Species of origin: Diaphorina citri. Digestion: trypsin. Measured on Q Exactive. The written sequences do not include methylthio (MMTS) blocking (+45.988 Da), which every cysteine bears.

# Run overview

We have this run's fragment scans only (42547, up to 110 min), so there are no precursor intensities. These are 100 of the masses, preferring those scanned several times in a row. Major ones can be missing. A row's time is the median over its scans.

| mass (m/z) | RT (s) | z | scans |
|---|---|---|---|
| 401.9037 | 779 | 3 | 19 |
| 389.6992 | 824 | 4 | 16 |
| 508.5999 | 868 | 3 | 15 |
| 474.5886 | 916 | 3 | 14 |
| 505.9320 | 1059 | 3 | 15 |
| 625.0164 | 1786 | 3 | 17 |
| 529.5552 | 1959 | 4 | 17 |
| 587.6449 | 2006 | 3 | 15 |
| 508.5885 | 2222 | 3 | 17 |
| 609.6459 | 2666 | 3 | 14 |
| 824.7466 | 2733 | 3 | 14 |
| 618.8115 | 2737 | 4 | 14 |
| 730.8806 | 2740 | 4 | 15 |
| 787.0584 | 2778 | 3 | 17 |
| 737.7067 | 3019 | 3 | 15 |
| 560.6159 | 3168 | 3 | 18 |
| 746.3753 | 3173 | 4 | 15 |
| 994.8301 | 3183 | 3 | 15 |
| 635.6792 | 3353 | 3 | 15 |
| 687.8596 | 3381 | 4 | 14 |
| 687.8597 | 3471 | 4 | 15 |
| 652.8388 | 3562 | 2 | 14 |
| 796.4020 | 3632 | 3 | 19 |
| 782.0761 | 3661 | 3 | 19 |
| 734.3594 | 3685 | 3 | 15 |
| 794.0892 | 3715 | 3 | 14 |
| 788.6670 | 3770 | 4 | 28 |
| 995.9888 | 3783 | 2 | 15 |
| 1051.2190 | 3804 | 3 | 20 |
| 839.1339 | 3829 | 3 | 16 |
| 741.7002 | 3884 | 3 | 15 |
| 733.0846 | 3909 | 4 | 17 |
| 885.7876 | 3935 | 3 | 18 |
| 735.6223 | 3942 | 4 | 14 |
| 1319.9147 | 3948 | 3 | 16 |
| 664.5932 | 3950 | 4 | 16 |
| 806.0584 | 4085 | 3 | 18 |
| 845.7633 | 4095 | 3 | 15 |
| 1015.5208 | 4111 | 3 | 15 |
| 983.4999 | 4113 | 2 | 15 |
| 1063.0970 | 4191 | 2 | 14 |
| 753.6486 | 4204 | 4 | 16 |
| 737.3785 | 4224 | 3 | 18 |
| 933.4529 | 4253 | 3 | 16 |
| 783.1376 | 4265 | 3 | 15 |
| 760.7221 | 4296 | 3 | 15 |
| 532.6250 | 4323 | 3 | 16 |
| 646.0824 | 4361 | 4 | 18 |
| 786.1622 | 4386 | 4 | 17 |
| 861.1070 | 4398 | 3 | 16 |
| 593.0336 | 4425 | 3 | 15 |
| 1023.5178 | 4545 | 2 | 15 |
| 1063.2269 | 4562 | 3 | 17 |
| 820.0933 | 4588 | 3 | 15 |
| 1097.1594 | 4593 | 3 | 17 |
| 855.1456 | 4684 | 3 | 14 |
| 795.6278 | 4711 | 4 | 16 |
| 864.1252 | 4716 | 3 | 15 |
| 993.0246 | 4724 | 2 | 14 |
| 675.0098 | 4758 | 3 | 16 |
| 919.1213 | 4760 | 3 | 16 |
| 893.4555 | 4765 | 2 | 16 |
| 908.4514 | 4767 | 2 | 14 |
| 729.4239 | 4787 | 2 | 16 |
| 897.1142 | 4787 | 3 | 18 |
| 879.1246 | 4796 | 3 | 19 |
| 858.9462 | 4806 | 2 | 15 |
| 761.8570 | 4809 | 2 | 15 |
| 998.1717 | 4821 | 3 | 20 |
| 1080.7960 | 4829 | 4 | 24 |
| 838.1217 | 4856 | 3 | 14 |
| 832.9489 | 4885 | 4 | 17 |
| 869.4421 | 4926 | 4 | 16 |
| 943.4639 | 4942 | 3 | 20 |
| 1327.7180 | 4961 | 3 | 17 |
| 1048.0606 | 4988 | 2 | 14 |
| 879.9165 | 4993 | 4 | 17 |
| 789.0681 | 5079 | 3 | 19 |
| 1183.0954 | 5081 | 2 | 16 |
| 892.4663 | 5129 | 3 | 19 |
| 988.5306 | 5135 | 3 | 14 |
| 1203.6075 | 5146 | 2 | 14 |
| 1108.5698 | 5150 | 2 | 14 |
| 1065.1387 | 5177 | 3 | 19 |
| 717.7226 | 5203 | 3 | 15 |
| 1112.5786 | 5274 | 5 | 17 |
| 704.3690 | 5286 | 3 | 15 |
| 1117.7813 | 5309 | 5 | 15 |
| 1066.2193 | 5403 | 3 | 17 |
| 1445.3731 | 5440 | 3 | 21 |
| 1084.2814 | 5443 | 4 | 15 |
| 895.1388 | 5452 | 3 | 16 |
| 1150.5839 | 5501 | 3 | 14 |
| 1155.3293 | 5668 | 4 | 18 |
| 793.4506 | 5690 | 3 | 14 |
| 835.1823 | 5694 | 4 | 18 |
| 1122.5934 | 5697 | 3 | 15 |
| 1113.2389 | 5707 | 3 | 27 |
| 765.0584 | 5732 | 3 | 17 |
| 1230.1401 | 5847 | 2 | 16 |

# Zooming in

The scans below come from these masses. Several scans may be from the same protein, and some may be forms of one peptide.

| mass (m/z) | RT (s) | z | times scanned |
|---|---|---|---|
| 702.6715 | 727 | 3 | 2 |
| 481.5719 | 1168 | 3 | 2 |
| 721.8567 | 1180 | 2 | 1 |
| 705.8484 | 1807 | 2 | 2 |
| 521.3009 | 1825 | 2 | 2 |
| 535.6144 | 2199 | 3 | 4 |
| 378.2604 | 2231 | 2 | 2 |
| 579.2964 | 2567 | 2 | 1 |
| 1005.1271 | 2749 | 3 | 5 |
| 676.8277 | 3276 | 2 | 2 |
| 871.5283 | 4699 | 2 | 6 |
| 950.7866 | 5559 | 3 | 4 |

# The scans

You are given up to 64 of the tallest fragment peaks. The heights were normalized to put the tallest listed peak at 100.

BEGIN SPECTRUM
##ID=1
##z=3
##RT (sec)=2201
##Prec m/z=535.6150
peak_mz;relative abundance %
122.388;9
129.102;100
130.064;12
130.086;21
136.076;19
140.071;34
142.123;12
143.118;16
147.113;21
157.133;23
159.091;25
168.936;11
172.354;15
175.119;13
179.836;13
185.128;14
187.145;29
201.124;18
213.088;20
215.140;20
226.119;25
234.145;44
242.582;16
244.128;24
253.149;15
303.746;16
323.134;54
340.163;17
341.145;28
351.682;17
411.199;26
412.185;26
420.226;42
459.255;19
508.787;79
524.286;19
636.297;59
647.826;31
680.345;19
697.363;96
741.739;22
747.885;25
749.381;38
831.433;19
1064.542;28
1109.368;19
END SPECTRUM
What each peak is: nothing assigned
Proposed peptide: no reliable match

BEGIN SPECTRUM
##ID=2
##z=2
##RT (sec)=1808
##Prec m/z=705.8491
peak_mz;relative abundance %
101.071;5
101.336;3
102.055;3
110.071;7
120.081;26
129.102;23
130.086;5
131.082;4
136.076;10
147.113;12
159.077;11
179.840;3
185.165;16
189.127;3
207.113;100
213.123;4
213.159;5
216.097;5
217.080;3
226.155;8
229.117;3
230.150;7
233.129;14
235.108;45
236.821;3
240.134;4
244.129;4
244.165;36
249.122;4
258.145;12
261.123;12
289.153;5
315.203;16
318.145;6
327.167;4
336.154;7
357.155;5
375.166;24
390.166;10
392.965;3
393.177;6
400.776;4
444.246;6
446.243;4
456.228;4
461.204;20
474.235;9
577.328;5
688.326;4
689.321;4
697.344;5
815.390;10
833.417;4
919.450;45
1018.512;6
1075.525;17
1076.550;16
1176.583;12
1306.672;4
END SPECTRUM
What each peak is:
- 101.071: immonium Q
- 102.055: immonium E
- 120.081: immonium F
- 129.102: y1-H2O
- 130.086: y1-NH3
- 131.082: int. TG-CO
- 136.076: immonium Y
- 147.113: y1
- 159.077: int. TG
- 207.113: a2
- 216.097: int. SQ
- 226.155: y2-H2O
- 233.129: int. PY-CO
- 235.108: b2
- 240.134: int. TGV-H2O
- 244.129: int. GVS
- 244.165: y2
- 249.122: int. FT
- 258.145: int. TGV
- 261.123: int. PY
- 315.203: y3
- 318.145: b3-H2O
- 336.154: b3
- 375.166: b4-H2O
- 390.166: int. PYE
- 393.177: b4
- 444.246: y4
- 461.204: int. PYEA
- 474.235: b5-H2O
- 689.321: b7-H2O
- 697.344: parent-NH3++
- 815.390: y7-NH3
- 919.450: y8
- 1018.512: y9
- 1075.525: y10
- 1176.583: y11
Proposed peptide: SFTGVSQPYEAPK
ID confidence: very high, 99%
Protein: Bifunctional 3'-phosphoadenosine 5'-phosphosulfate synthase-like (LOC103517628, A0A3Q0JAI0)

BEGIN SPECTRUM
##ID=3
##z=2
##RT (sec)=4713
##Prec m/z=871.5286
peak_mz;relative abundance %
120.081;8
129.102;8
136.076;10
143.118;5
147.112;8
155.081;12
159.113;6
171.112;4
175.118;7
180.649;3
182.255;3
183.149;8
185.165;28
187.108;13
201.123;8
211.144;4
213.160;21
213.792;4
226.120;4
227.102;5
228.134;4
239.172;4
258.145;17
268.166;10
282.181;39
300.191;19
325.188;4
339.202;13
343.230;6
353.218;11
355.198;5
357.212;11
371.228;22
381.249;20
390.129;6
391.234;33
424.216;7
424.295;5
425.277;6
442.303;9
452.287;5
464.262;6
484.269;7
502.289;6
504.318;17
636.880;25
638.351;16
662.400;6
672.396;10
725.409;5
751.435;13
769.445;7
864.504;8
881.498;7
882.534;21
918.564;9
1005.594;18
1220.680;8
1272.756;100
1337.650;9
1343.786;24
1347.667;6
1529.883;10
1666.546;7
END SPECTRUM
What each peak is:
- 120.081: immonium F
- 129.102: y1-H2O
- 143.118: int. VA-CO
- 147.112: y1
- 155.081: int. PG
- 159.113: int. SV-CO
- 171.112: int. VA
- 183.149: int. LP-CO
- 185.165: a2
- 187.108: int. SV
- 201.123: int. LS
- 211.144: int. LP
- 213.160: b2
- 226.120: int. APG
- 258.145: int. SVA
- 268.166: int. VAP
- 282.181: b3-H2O
- 300.191: b3
- 325.188: int. VAPG
- 339.202: int. APGL
- 355.198: int. SVAP
- 371.228: int. LSVA
- 381.249: b4-H2O
- 391.234: y3
- 425.277: int. TILP
- 452.287: b5-H2O
- 504.318: y4
- 636.880: y12++
- 672.396: y13++
- 918.564: y8
- 1005.594: y9
- 1272.756: y12
- 1343.786: y13
- 1529.883: y15
Proposed peptide: VLSVAPGLSSLTILPFK
ID confidence: very high, 99%
Protein: Bifunctional 3'-phosphoadenosine 5'-phosphosulfate synthase-like (LOC103517628, A0A3Q0JAI0)

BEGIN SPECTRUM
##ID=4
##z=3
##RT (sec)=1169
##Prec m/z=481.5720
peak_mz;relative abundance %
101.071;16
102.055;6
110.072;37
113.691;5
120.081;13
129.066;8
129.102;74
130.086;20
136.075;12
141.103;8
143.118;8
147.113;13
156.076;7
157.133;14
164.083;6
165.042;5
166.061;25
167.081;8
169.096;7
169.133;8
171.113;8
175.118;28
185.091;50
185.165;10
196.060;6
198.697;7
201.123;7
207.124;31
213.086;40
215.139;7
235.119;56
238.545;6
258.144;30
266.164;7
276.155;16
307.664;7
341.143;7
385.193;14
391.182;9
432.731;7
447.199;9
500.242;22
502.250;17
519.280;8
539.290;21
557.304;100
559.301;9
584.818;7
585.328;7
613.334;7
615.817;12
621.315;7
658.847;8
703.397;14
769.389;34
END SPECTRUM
What each peak is:
- 110.072: immonium H
- 175.118: y1
- 185.091: a2
- 213.086: b2
- 341.143: b4
- 385.193: y7++
- 447.199: int. PHPD
- 502.250: y9++
- 539.290: y5-H2O
- 557.304: y5
- 559.301: int. PAGVPH
- 615.817: y12++
- 769.389: y7
Proposed peptide: DPAGVPHPDPTPSR
ID confidence: high, 90%
Protein: Bifunctional 3'-phosphoadenosine 5'-phosphosulfate synthase-like (LOC103517628, A0A3Q0JAI0)

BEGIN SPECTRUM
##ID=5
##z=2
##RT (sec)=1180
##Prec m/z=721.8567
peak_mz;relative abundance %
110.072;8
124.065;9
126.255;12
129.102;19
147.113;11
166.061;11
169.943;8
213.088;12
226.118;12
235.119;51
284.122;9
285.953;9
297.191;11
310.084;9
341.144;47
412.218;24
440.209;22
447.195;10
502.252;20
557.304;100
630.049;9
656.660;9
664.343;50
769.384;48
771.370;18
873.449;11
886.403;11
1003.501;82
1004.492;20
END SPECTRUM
Same neutral mass as scan 4, at another charge and at about the same time. Shared peaks include scan 4's b2, b4, y5, y7 and y9++.
What each peak is:
- 110.072: immonium H
- 213.088: b2
- 226.118: int. PAG
- 235.119: int. PH
- 284.122: b3
- 341.144: b4
- 412.218: a5
- 440.209: b5
- 447.195: int. PHPD
- 502.252: y9++
- 557.304: y5
- 664.343: y13++
- 769.384: y7
- 771.370: b8
- 886.403: b9
- 1003.501: y9
Proposed peptide: DPAGVPHPDPTPSR
ID confidence: very high, 99%
Protein: Bifunctional 3'-phosphoadenosine 5'-phosphosulfate synthase-like (LOC103517628, A0A3Q0JAI0)

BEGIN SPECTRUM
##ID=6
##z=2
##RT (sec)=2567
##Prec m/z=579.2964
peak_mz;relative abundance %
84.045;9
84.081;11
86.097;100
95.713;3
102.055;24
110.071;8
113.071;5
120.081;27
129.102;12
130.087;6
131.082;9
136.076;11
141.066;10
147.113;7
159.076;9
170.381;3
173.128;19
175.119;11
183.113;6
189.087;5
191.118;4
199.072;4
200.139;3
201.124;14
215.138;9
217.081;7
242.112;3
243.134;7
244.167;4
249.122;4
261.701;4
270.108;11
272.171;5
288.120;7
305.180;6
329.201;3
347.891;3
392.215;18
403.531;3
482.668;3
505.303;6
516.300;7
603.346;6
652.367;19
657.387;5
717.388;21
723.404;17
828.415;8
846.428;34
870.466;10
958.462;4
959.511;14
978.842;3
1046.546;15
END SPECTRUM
What each peak is:
- 84.045: immonium E-H2O
- 84.081: immonium K-NH3
- 86.097: immonium L/I
- 102.055: immonium E
- 120.081: immonium F
- 129.102: y1-H2O
- 130.087: y1-NH3
- 131.082: a2
- 141.066: b2-H2O
- 147.113: y1
- 159.076: b2
- 173.128: int. IS-CO
- 183.113: int. IS-H2O
- 189.087: int. SE-CO
- 199.072: int. SE-H2O
- 201.124: int. IS
- 217.081: int. SE
- 270.108: b3-H2O
- 288.120: b3
- 305.180: y3
- 392.215: y4
- 505.303: y5
- 652.367: y6
- 723.404: y7
- 870.466: y8
Proposed peptide: ASEFAFISGTK
ID confidence: very high, 99%
Protein: Bifunctional 3'-phosphoadenosine 5'-phosphosulfate synthase-like (LOC103517628, A0A3Q0JAI0)

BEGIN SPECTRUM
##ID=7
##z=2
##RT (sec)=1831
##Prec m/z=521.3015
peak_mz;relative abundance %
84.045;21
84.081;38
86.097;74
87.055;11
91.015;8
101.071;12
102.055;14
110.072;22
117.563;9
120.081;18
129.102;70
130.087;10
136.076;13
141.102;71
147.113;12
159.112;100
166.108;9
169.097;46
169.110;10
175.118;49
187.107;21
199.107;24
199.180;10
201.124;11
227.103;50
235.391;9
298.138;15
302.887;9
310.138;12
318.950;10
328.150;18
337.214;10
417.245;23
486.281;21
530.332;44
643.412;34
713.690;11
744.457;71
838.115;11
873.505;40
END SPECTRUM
What each peak is:
- 84.045: immonium E-H2O
- 86.097: immonium L/I
- 102.055: immonium E
- 141.102: a2
- 169.097: b2
- 175.118: y1
- 199.107: int. PE-CO
- 227.103: int. PE
- 298.138: b3
- 310.138: int. PET-H2O
- 328.150: int. PET
- 417.245: y3
- 530.332: y4
- 643.412: y5
- 744.457: y6
- 873.505: y7
Proposed peptide: APETIIIER
ID confidence: very high, 99%
Protein: Myb-like protein X isoform X1 (LOC103507090, A0A3Q0ITZ7)

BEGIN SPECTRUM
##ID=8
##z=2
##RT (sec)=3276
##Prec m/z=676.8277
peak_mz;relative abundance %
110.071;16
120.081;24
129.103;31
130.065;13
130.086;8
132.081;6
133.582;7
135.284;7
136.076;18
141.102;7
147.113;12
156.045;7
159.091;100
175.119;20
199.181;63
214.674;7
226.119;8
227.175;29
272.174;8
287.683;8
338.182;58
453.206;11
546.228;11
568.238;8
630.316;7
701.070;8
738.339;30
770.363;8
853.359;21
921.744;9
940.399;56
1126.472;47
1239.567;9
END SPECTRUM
What each peak is:
- 136.076: immonium Y
- 159.091: immonium W
- 175.119: y1
- 199.181: a2
- 227.175: b2
- 338.182: y2
- 453.206: y3
- 568.238: y4
- 738.339: y6
- 853.359: y7
- 940.399: y8
- 1126.472: y9
- 1239.567: y10
Proposed peptide: ILWSDGLDDYR
ID confidence: very high, 99%
Protein: Bifunctional 3'-phosphoadenosine 5'-phosphosulfate synthase-like (LOC103517628, A0A3Q0JAI0)

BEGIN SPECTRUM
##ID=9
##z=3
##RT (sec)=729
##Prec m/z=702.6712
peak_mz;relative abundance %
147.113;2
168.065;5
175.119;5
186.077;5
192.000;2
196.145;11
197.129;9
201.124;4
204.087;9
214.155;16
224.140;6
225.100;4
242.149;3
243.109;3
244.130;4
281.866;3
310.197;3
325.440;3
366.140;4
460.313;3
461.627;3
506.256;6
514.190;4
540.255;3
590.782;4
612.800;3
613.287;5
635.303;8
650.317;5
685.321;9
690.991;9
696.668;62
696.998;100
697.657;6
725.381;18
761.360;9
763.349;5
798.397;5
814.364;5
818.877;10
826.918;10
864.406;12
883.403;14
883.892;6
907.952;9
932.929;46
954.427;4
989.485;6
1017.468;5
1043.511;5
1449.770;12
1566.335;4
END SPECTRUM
What each peak is:
- 175.119: y1
- 214.155: a2
- 224.140: b2-H2O
- 242.149: b2
- 506.256: y4
- 612.800: b10-H2O++
- 613.287: b10-NH3++
- 635.303: y5
- 696.668: parent-H2O+++
- 696.998: parent-NH3+++
- 761.360: y12++
- 763.349: y6
- 818.877: y13++
- 864.406: y7
- 883.403: y14++
- 932.929: y15++
- 989.485: y16++
Proposed peptide: QIVEDRKEEDTQEETTR
ID confidence: very high, 99%
Protein: Myb-like protein X isoform X1 (LOC103507090, A0A3Q0ITZ7)

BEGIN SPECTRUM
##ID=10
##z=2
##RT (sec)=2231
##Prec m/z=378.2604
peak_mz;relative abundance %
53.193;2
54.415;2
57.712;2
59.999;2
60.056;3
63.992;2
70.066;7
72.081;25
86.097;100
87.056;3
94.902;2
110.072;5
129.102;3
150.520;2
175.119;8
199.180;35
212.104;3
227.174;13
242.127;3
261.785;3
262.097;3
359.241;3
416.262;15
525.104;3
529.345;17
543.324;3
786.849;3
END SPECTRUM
What each peak is:
- 86.097: immonium L/I
- 175.119: y1
- 199.180: a2
- 227.174: b2
- 416.262: y4
- 529.345: y5
Proposed peptide: LLIAIGR
ID confidence: high, 95%
Protein: Dihydrolipoyl dehydrogenase (LOC103519443, A0A1S4ENP7)

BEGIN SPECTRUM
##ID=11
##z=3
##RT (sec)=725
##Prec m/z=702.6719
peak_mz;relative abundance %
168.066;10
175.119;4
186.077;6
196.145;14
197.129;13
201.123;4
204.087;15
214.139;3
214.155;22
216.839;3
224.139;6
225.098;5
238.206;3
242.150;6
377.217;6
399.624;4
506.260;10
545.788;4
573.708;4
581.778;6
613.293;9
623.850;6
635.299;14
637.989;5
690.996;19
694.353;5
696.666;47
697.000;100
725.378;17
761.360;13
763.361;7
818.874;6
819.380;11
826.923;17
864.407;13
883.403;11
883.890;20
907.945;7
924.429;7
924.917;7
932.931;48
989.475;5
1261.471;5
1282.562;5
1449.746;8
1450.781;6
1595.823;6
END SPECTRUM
The same precursor as scan 9 and at about the same time. Shared peaks include that scan's y5, y6, y7, y12++, y13++, y14++, y15++ and y16++.
What each peak is:
- 175.119: y1
- 214.155: a2
- 224.139: b2-H2O
- 242.150: b2
- 377.217: y3
- 506.260: y4
- 613.293: b10-NH3++
- 635.299: y5
- 696.666: parent-H2O+++
- 697.000: parent-NH3+++
- 761.360: y12++
- 763.361: y6
- 818.874: y13++
- 864.407: y7
- 883.403: y14++
- 924.429: y15-NH3++
- 932.931: y15++
- 989.475: y16++
Proposed peptide: QIVEDRKEEDTQEETTR
ID confidence: very high, 99%
Protein: Myb-like protein X isoform X1 (LOC103507090, A0A3Q0ITZ7)

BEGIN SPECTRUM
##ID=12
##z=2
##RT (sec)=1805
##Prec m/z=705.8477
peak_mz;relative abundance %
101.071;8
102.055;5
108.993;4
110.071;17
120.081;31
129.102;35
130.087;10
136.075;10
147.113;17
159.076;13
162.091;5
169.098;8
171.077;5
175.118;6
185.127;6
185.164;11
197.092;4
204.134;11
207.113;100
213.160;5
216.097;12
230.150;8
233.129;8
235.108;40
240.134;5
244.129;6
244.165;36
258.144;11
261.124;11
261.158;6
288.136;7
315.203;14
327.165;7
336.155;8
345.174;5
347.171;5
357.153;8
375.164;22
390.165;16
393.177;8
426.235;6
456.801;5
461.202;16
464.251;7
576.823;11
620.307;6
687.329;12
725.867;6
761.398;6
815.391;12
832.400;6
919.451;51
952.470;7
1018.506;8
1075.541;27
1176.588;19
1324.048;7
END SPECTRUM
Same precursor as scan 2 and at about the same time. Recurring here: that scan's b3, b4, y1, y2, y3, y8, y10 and y11.
What each peak is:
- 101.071: immonium Q
- 102.055: immonium E
- 120.081: immonium F
- 129.102: y1-H2O
- 130.087: y1-NH3
- 136.075: immonium Y
- 147.113: y1
- 159.076: int. TG
- 169.098: int. AP
- 207.113: a2
- 216.097: int. SQ
- 233.129: int. PY-CO
- 235.108: b2
- 240.134: int. TGV-H2O
- 244.129: int. GVS
- 244.165: y2
- 258.144: int. TGV
- 261.124: int. PY
- 315.203: y3
- 336.155: b3
- 345.174: int. TGVS
- 375.164: b4-H2O
- 390.165: int. PYE
- 393.177: b4
- 426.235: y4-H2O
- 461.202: int. PYEA
- 687.329: y6-NH3
- 815.391: y7-NH3
- 919.451: y8
- 1075.541: y10
- 1176.588: y11
Proposed peptide: SFTGVSQPYEAPK
ID confidence: very high, 99%
Protein: Bifunctional 3'-phosphoadenosine 5'-phosphosulfate synthase-like (LOC103517628, A0A3Q0JAI0)

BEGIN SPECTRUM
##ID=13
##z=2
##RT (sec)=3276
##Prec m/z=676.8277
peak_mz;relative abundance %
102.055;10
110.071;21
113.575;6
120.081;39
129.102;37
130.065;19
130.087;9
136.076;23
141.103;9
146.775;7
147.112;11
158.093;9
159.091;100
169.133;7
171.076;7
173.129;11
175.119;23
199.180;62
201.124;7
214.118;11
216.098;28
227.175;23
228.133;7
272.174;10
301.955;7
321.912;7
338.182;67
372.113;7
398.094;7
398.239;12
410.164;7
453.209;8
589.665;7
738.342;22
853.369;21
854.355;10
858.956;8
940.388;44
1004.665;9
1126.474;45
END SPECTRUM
Same precursor as scan 8 and at about the same time. Shared peaks include that scan's b2, y1, y2, y3, y6, y7 and y9.
What each peak is:
- 136.076: immonium Y
- 158.093: y1-NH3
- 159.091: immonium W
- 175.119: y1
- 199.180: a2
- 227.175: b2
- 338.182: y2
- 453.209: y3
- 738.342: y6
- 853.369: y7
- 1126.474: y9
Proposed peptide: ILWSDGLDDYR
ID confidence: very high, 99%
Protein: Bifunctional 3'-phosphoadenosine 5'-phosphosulfate synthase-like (LOC103517628, A0A3Q0JAI0)

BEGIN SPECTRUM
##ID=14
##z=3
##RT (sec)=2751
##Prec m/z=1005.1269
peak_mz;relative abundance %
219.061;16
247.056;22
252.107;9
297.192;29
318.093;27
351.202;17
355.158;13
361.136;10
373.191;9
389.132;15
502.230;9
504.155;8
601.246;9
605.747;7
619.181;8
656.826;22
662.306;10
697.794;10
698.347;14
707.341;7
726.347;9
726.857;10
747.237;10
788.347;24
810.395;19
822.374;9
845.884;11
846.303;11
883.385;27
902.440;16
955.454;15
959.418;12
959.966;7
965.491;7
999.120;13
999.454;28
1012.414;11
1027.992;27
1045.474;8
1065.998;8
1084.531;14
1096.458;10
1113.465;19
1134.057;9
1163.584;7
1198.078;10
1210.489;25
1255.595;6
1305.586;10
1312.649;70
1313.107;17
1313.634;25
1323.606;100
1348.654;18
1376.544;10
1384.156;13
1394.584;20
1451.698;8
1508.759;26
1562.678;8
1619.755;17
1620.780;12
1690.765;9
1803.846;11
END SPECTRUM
What each peak is: nothing assigned
Proposed peptide: no confident match

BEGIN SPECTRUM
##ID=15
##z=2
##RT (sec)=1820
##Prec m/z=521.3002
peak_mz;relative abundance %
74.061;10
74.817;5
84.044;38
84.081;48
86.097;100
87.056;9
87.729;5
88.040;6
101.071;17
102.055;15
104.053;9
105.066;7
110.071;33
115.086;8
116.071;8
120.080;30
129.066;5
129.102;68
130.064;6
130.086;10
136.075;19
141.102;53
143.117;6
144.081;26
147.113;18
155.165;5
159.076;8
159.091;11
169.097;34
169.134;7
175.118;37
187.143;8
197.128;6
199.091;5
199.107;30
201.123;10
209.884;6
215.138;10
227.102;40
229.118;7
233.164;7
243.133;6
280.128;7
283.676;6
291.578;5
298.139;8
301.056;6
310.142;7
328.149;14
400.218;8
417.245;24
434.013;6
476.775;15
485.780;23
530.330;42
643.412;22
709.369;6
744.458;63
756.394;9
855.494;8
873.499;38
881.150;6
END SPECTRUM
The same precursor as scan 7 and at about the same time. The peaks in common include that scan's b2, b3, y1, y3, y4, y5, y6 and y7.
What each peak is:
- 74.061: immonium T
- 84.044: immonium E-H2O
- 86.097: immonium L/I
- 102.055: immonium E
- 141.102: a2
- 169.097: b2
- 175.118: y1
- 187.143: int. TI-CO
- 197.128: int. TI-H2O
- 199.107: int. PE-CO
- 215.138: int. TI
- 227.102: int. PE
- 243.133: int. IE
- 280.128: b3-H2O
- 298.139: b3
- 310.142: int. PET-H2O
- 328.149: int. PET
- 400.218: y3-NH3
- 417.245: y3
- 476.775: y8-H2O++
- 485.780: y8++
- 530.330: y4
- 643.412: y5
- 744.458: y6
- 855.494: y7-H2O
- 873.499: y7
Proposed peptide: APETIIIER
ID confidence: very high, 99%
Protein: Myb-like protein X isoform X1 (LOC103507090, A0A3Q0ITZ7)

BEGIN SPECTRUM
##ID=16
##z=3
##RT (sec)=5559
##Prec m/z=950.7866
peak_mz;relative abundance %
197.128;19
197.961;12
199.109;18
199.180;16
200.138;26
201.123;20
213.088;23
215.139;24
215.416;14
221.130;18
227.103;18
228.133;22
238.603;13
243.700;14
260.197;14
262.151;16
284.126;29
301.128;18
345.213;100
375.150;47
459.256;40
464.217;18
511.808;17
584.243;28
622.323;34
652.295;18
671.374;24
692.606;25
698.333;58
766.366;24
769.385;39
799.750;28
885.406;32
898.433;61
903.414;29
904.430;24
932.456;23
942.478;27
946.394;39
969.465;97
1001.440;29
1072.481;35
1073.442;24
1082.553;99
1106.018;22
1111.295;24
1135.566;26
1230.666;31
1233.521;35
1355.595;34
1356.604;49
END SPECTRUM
What each peak is:
- 199.109: int. TP
- 200.138: int. NI-CO
- 213.088: int. PD
- 221.130: y4-H2O++
- 228.133: int. NI
- 284.126: int. APD
- 301.128: int. WN
- 345.213: y3
- 375.150: b4
- 459.256: y4
- 584.243: int. PDAWN
- 622.323: y5
- 769.385: y6
- 898.433: y7
- 969.465: y8
- 1001.440: b10
- 1072.481: b11
- 1082.553: y9
- 1355.595: b14
- 1356.604: b14 iso1
Proposed peptide: SGETPPPGFMAPDAWNILAEFYNPTK
ID confidence: high, 90%
Protein: Bifunctional 3'-phosphoadenosine 5'-phosphosulfate synthase-like (LOC103517628, A0A3Q0JAI0)

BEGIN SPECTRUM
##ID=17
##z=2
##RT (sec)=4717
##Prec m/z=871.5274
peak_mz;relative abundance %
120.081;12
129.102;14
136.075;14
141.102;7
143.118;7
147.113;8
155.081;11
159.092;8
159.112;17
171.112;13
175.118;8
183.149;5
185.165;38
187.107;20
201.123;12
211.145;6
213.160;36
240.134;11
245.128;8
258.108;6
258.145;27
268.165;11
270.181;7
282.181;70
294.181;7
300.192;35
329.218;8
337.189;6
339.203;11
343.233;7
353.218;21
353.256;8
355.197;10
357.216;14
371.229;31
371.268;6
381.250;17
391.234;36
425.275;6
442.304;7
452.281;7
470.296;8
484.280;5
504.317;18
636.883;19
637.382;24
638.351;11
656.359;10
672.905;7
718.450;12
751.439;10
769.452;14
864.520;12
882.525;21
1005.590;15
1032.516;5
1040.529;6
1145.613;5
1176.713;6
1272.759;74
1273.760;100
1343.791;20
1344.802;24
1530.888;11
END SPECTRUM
Same precursor as scan 3 and at about the same time. Recurring here: that scan's b3, y1, y3, y4, y9, y12, y12++ and y13.
What each peak is:
- 120.081: immonium F
- 129.102: y1-H2O
- 143.118: int. VA-CO
- 147.113: y1
- 155.081: int. PG
- 159.112: int. SV-CO
- 171.112: int. VA
- 183.149: int. LP-CO
- 185.165: a2
- 187.107: int. SV
- 201.123: int. LS
- 211.145: int. LP
- 213.160: b2
- 240.134: int. SVA-H2O
- 245.128: int. PF
- 258.145: int. SVA
- 268.165: int. VAP
- 282.181: b3-H2O
- 294.181: y2
- 300.192: b3
- 339.203: int. APGL
- 355.197: int. SVAP
- 371.229: int. LSVA
- 381.250: b4-H2O
- 391.234: y3
- 425.275: int. TILP
- 442.304: a5
- 470.296: b5
- 504.317: y4
- 636.883: y12++
- 637.382: y12++ iso1
- 718.450: y6
- 1005.590: y9
- 1272.759: y12
- 1273.760: y12 iso1
- 1343.791: y13
- 1344.802: y13 iso1
Proposed peptide: VLSVAPGLSSLTILPFK
ID confidence: very high, 99%
Protein: Bifunctional 3'-phosphoadenosine 5'-phosphosulfate synthase-like (LOC103517628, A0A3Q0JAI0)

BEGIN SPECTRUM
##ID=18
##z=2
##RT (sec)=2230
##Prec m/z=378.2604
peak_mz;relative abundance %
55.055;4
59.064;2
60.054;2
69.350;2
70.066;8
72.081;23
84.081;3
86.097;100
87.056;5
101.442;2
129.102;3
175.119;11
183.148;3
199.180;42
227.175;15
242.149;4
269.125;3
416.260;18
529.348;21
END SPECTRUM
Same precursor as scan 10 and at about the same time. The peaks in common include scan 10's b2, y1, y4 and y5.
What each peak is:
- 86.097: immonium L/I
- 175.119: y1
- 199.180: a2
- 227.175: b2
- 242.149: int. AIG
- 416.260: y4
- 529.348: y5
Proposed peptide: LLIAIGR
ID confidence: high, 95%
Protein: Dihydrolipoyl dehydrogenase (LOC103519443, A0A1S4ENP7)

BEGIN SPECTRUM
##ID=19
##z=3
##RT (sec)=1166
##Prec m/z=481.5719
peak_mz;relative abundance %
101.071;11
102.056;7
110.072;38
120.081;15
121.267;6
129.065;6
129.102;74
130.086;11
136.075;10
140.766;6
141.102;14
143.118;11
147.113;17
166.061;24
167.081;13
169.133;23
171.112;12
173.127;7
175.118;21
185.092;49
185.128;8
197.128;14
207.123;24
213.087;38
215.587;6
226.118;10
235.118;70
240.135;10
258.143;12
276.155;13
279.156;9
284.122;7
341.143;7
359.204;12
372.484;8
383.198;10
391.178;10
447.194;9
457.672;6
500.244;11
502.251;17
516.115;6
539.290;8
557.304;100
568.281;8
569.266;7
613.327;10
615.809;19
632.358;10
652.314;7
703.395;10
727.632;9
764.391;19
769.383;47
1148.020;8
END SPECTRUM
Same precursor as scan 4 and at about the same time. Shared peaks include that scan's b2, b4, y1, y5, y7, y9++ and y12++.
What each peak is:
- 110.072: immonium H
- 175.118: y1
- 185.092: a2
- 213.087: b2
- 226.118: int. PAG
- 279.156: y5++
- 284.122: b3
- 341.143: b4
- 359.204: y3
- 502.251: y9++
- 539.290: y5-H2O
- 557.304: y5
- 615.809: y12++
- 769.383: y7
Proposed peptide: DPAGVPHPDPTPSR
ID confidence: very high, 99%
Protein: Bifunctional 3'-phosphoadenosine 5'-phosphosulfate synthase-like (LOC103517628, A0A3Q0JAI0)

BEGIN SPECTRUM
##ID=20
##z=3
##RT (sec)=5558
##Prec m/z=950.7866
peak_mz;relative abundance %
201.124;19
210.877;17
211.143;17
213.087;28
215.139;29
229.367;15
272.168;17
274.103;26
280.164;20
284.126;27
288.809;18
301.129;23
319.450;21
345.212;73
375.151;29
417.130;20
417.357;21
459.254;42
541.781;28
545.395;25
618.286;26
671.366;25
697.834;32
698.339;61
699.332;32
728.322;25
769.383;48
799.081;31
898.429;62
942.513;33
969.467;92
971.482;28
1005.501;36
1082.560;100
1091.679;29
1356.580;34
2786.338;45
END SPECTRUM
The same precursor as scan 16 and at about the same time. Shared peaks include that scan's b4, y3, y4, y6, y7, y8 and y9.
What each peak is:
- 274.103: b3
- 284.126: int. APD
- 345.212: y3
- 375.151: b4
- 459.254: y4
- 541.781: y9++
- 769.383: y6
- 898.429: y7
- 969.467: y8
- 1082.560: y9
Proposed peptide: SGETPPPGFMAPDAWNILAEFYNPTK
ID confidence: high, 90%
Protein: Bifunctional 3'-phosphoadenosine 5'-phosphosulfate synthase-like (LOC103517628, A0A3Q0JAI0)

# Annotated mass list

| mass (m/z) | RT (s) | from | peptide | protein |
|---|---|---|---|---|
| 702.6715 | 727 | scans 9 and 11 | QIVEDRKEEDTQEETTR | Myb-like protein X isoform X1 (A0A3Q0ITZ7) |
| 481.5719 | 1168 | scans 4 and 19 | DPAGVPHPDPTPSR | Bifunctional 3'-phosphoadenosine 5'-phosphosulfate synthase-like (A0A3Q0JAI0) |
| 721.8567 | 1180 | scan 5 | DPAGVPHPDPTPSR | Bifunctional 3'-phosphoadenosine 5'-phosphosulfate synthase-like (A0A3Q0JAI0) |
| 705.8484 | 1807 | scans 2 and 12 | SFTGVSQPYEAPK | Bifunctional 3'-phosphoadenosine 5'-phosphosulfate synthase-like (A0A3Q0JAI0) |
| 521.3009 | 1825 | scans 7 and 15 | APETIIIER | Myb-like protein X isoform X1 (A0A3Q0ITZ7) |
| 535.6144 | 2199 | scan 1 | no label | - |
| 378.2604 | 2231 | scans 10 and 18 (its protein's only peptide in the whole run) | LLIAIGR | Dihydrolipoyl dehydrogenase (A0A1S4ENP7) (rests on one peptide) |
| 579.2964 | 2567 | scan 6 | ASEFAFISGTK | Bifunctional 3'-phosphoadenosine 5'-phosphosulfate synthase-like (A0A3Q0JAI0) |
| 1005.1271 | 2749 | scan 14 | no label | - |
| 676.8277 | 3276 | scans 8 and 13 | ILWSDGLDDYR | Bifunctional 3'-phosphoadenosine 5'-phosphosulfate synthase-like (A0A3Q0JAI0) |
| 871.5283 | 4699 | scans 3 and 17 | VLSVAPGLSSLTILPFK | Bifunctional 3'-phosphoadenosine 5'-phosphosulfate synthase-like (A0A3Q0JAI0) |
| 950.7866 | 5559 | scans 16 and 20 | SGETPPPGFMAPDAWNILAEFYNPTK | Bifunctional 3'-phosphoadenosine 5'-phosphosulfate synthase-like (A0A3Q0JAI0) |

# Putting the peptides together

- Scans 2, 3, 4, 5, 6, 8, 12, 13, 16, 17, 19 and 20: 6 peptides of Bifunctional 3'-phosphoadenosine 5'-phosphosulfate synthase-like (LOC103517628, A0A3Q0JAI0). These scans cover residues 92-104, 309-319, 414-427, 438-454, 473-483 and 490-515 of its 515 residues.
- Scans 7, 9, 11 and 15: 2 peptides of Myb-like protein X isoform X1 (LOC103507090, A0A3Q0ITZ7). These scans cover residues 104-120 and 229-237 of its 430 residues.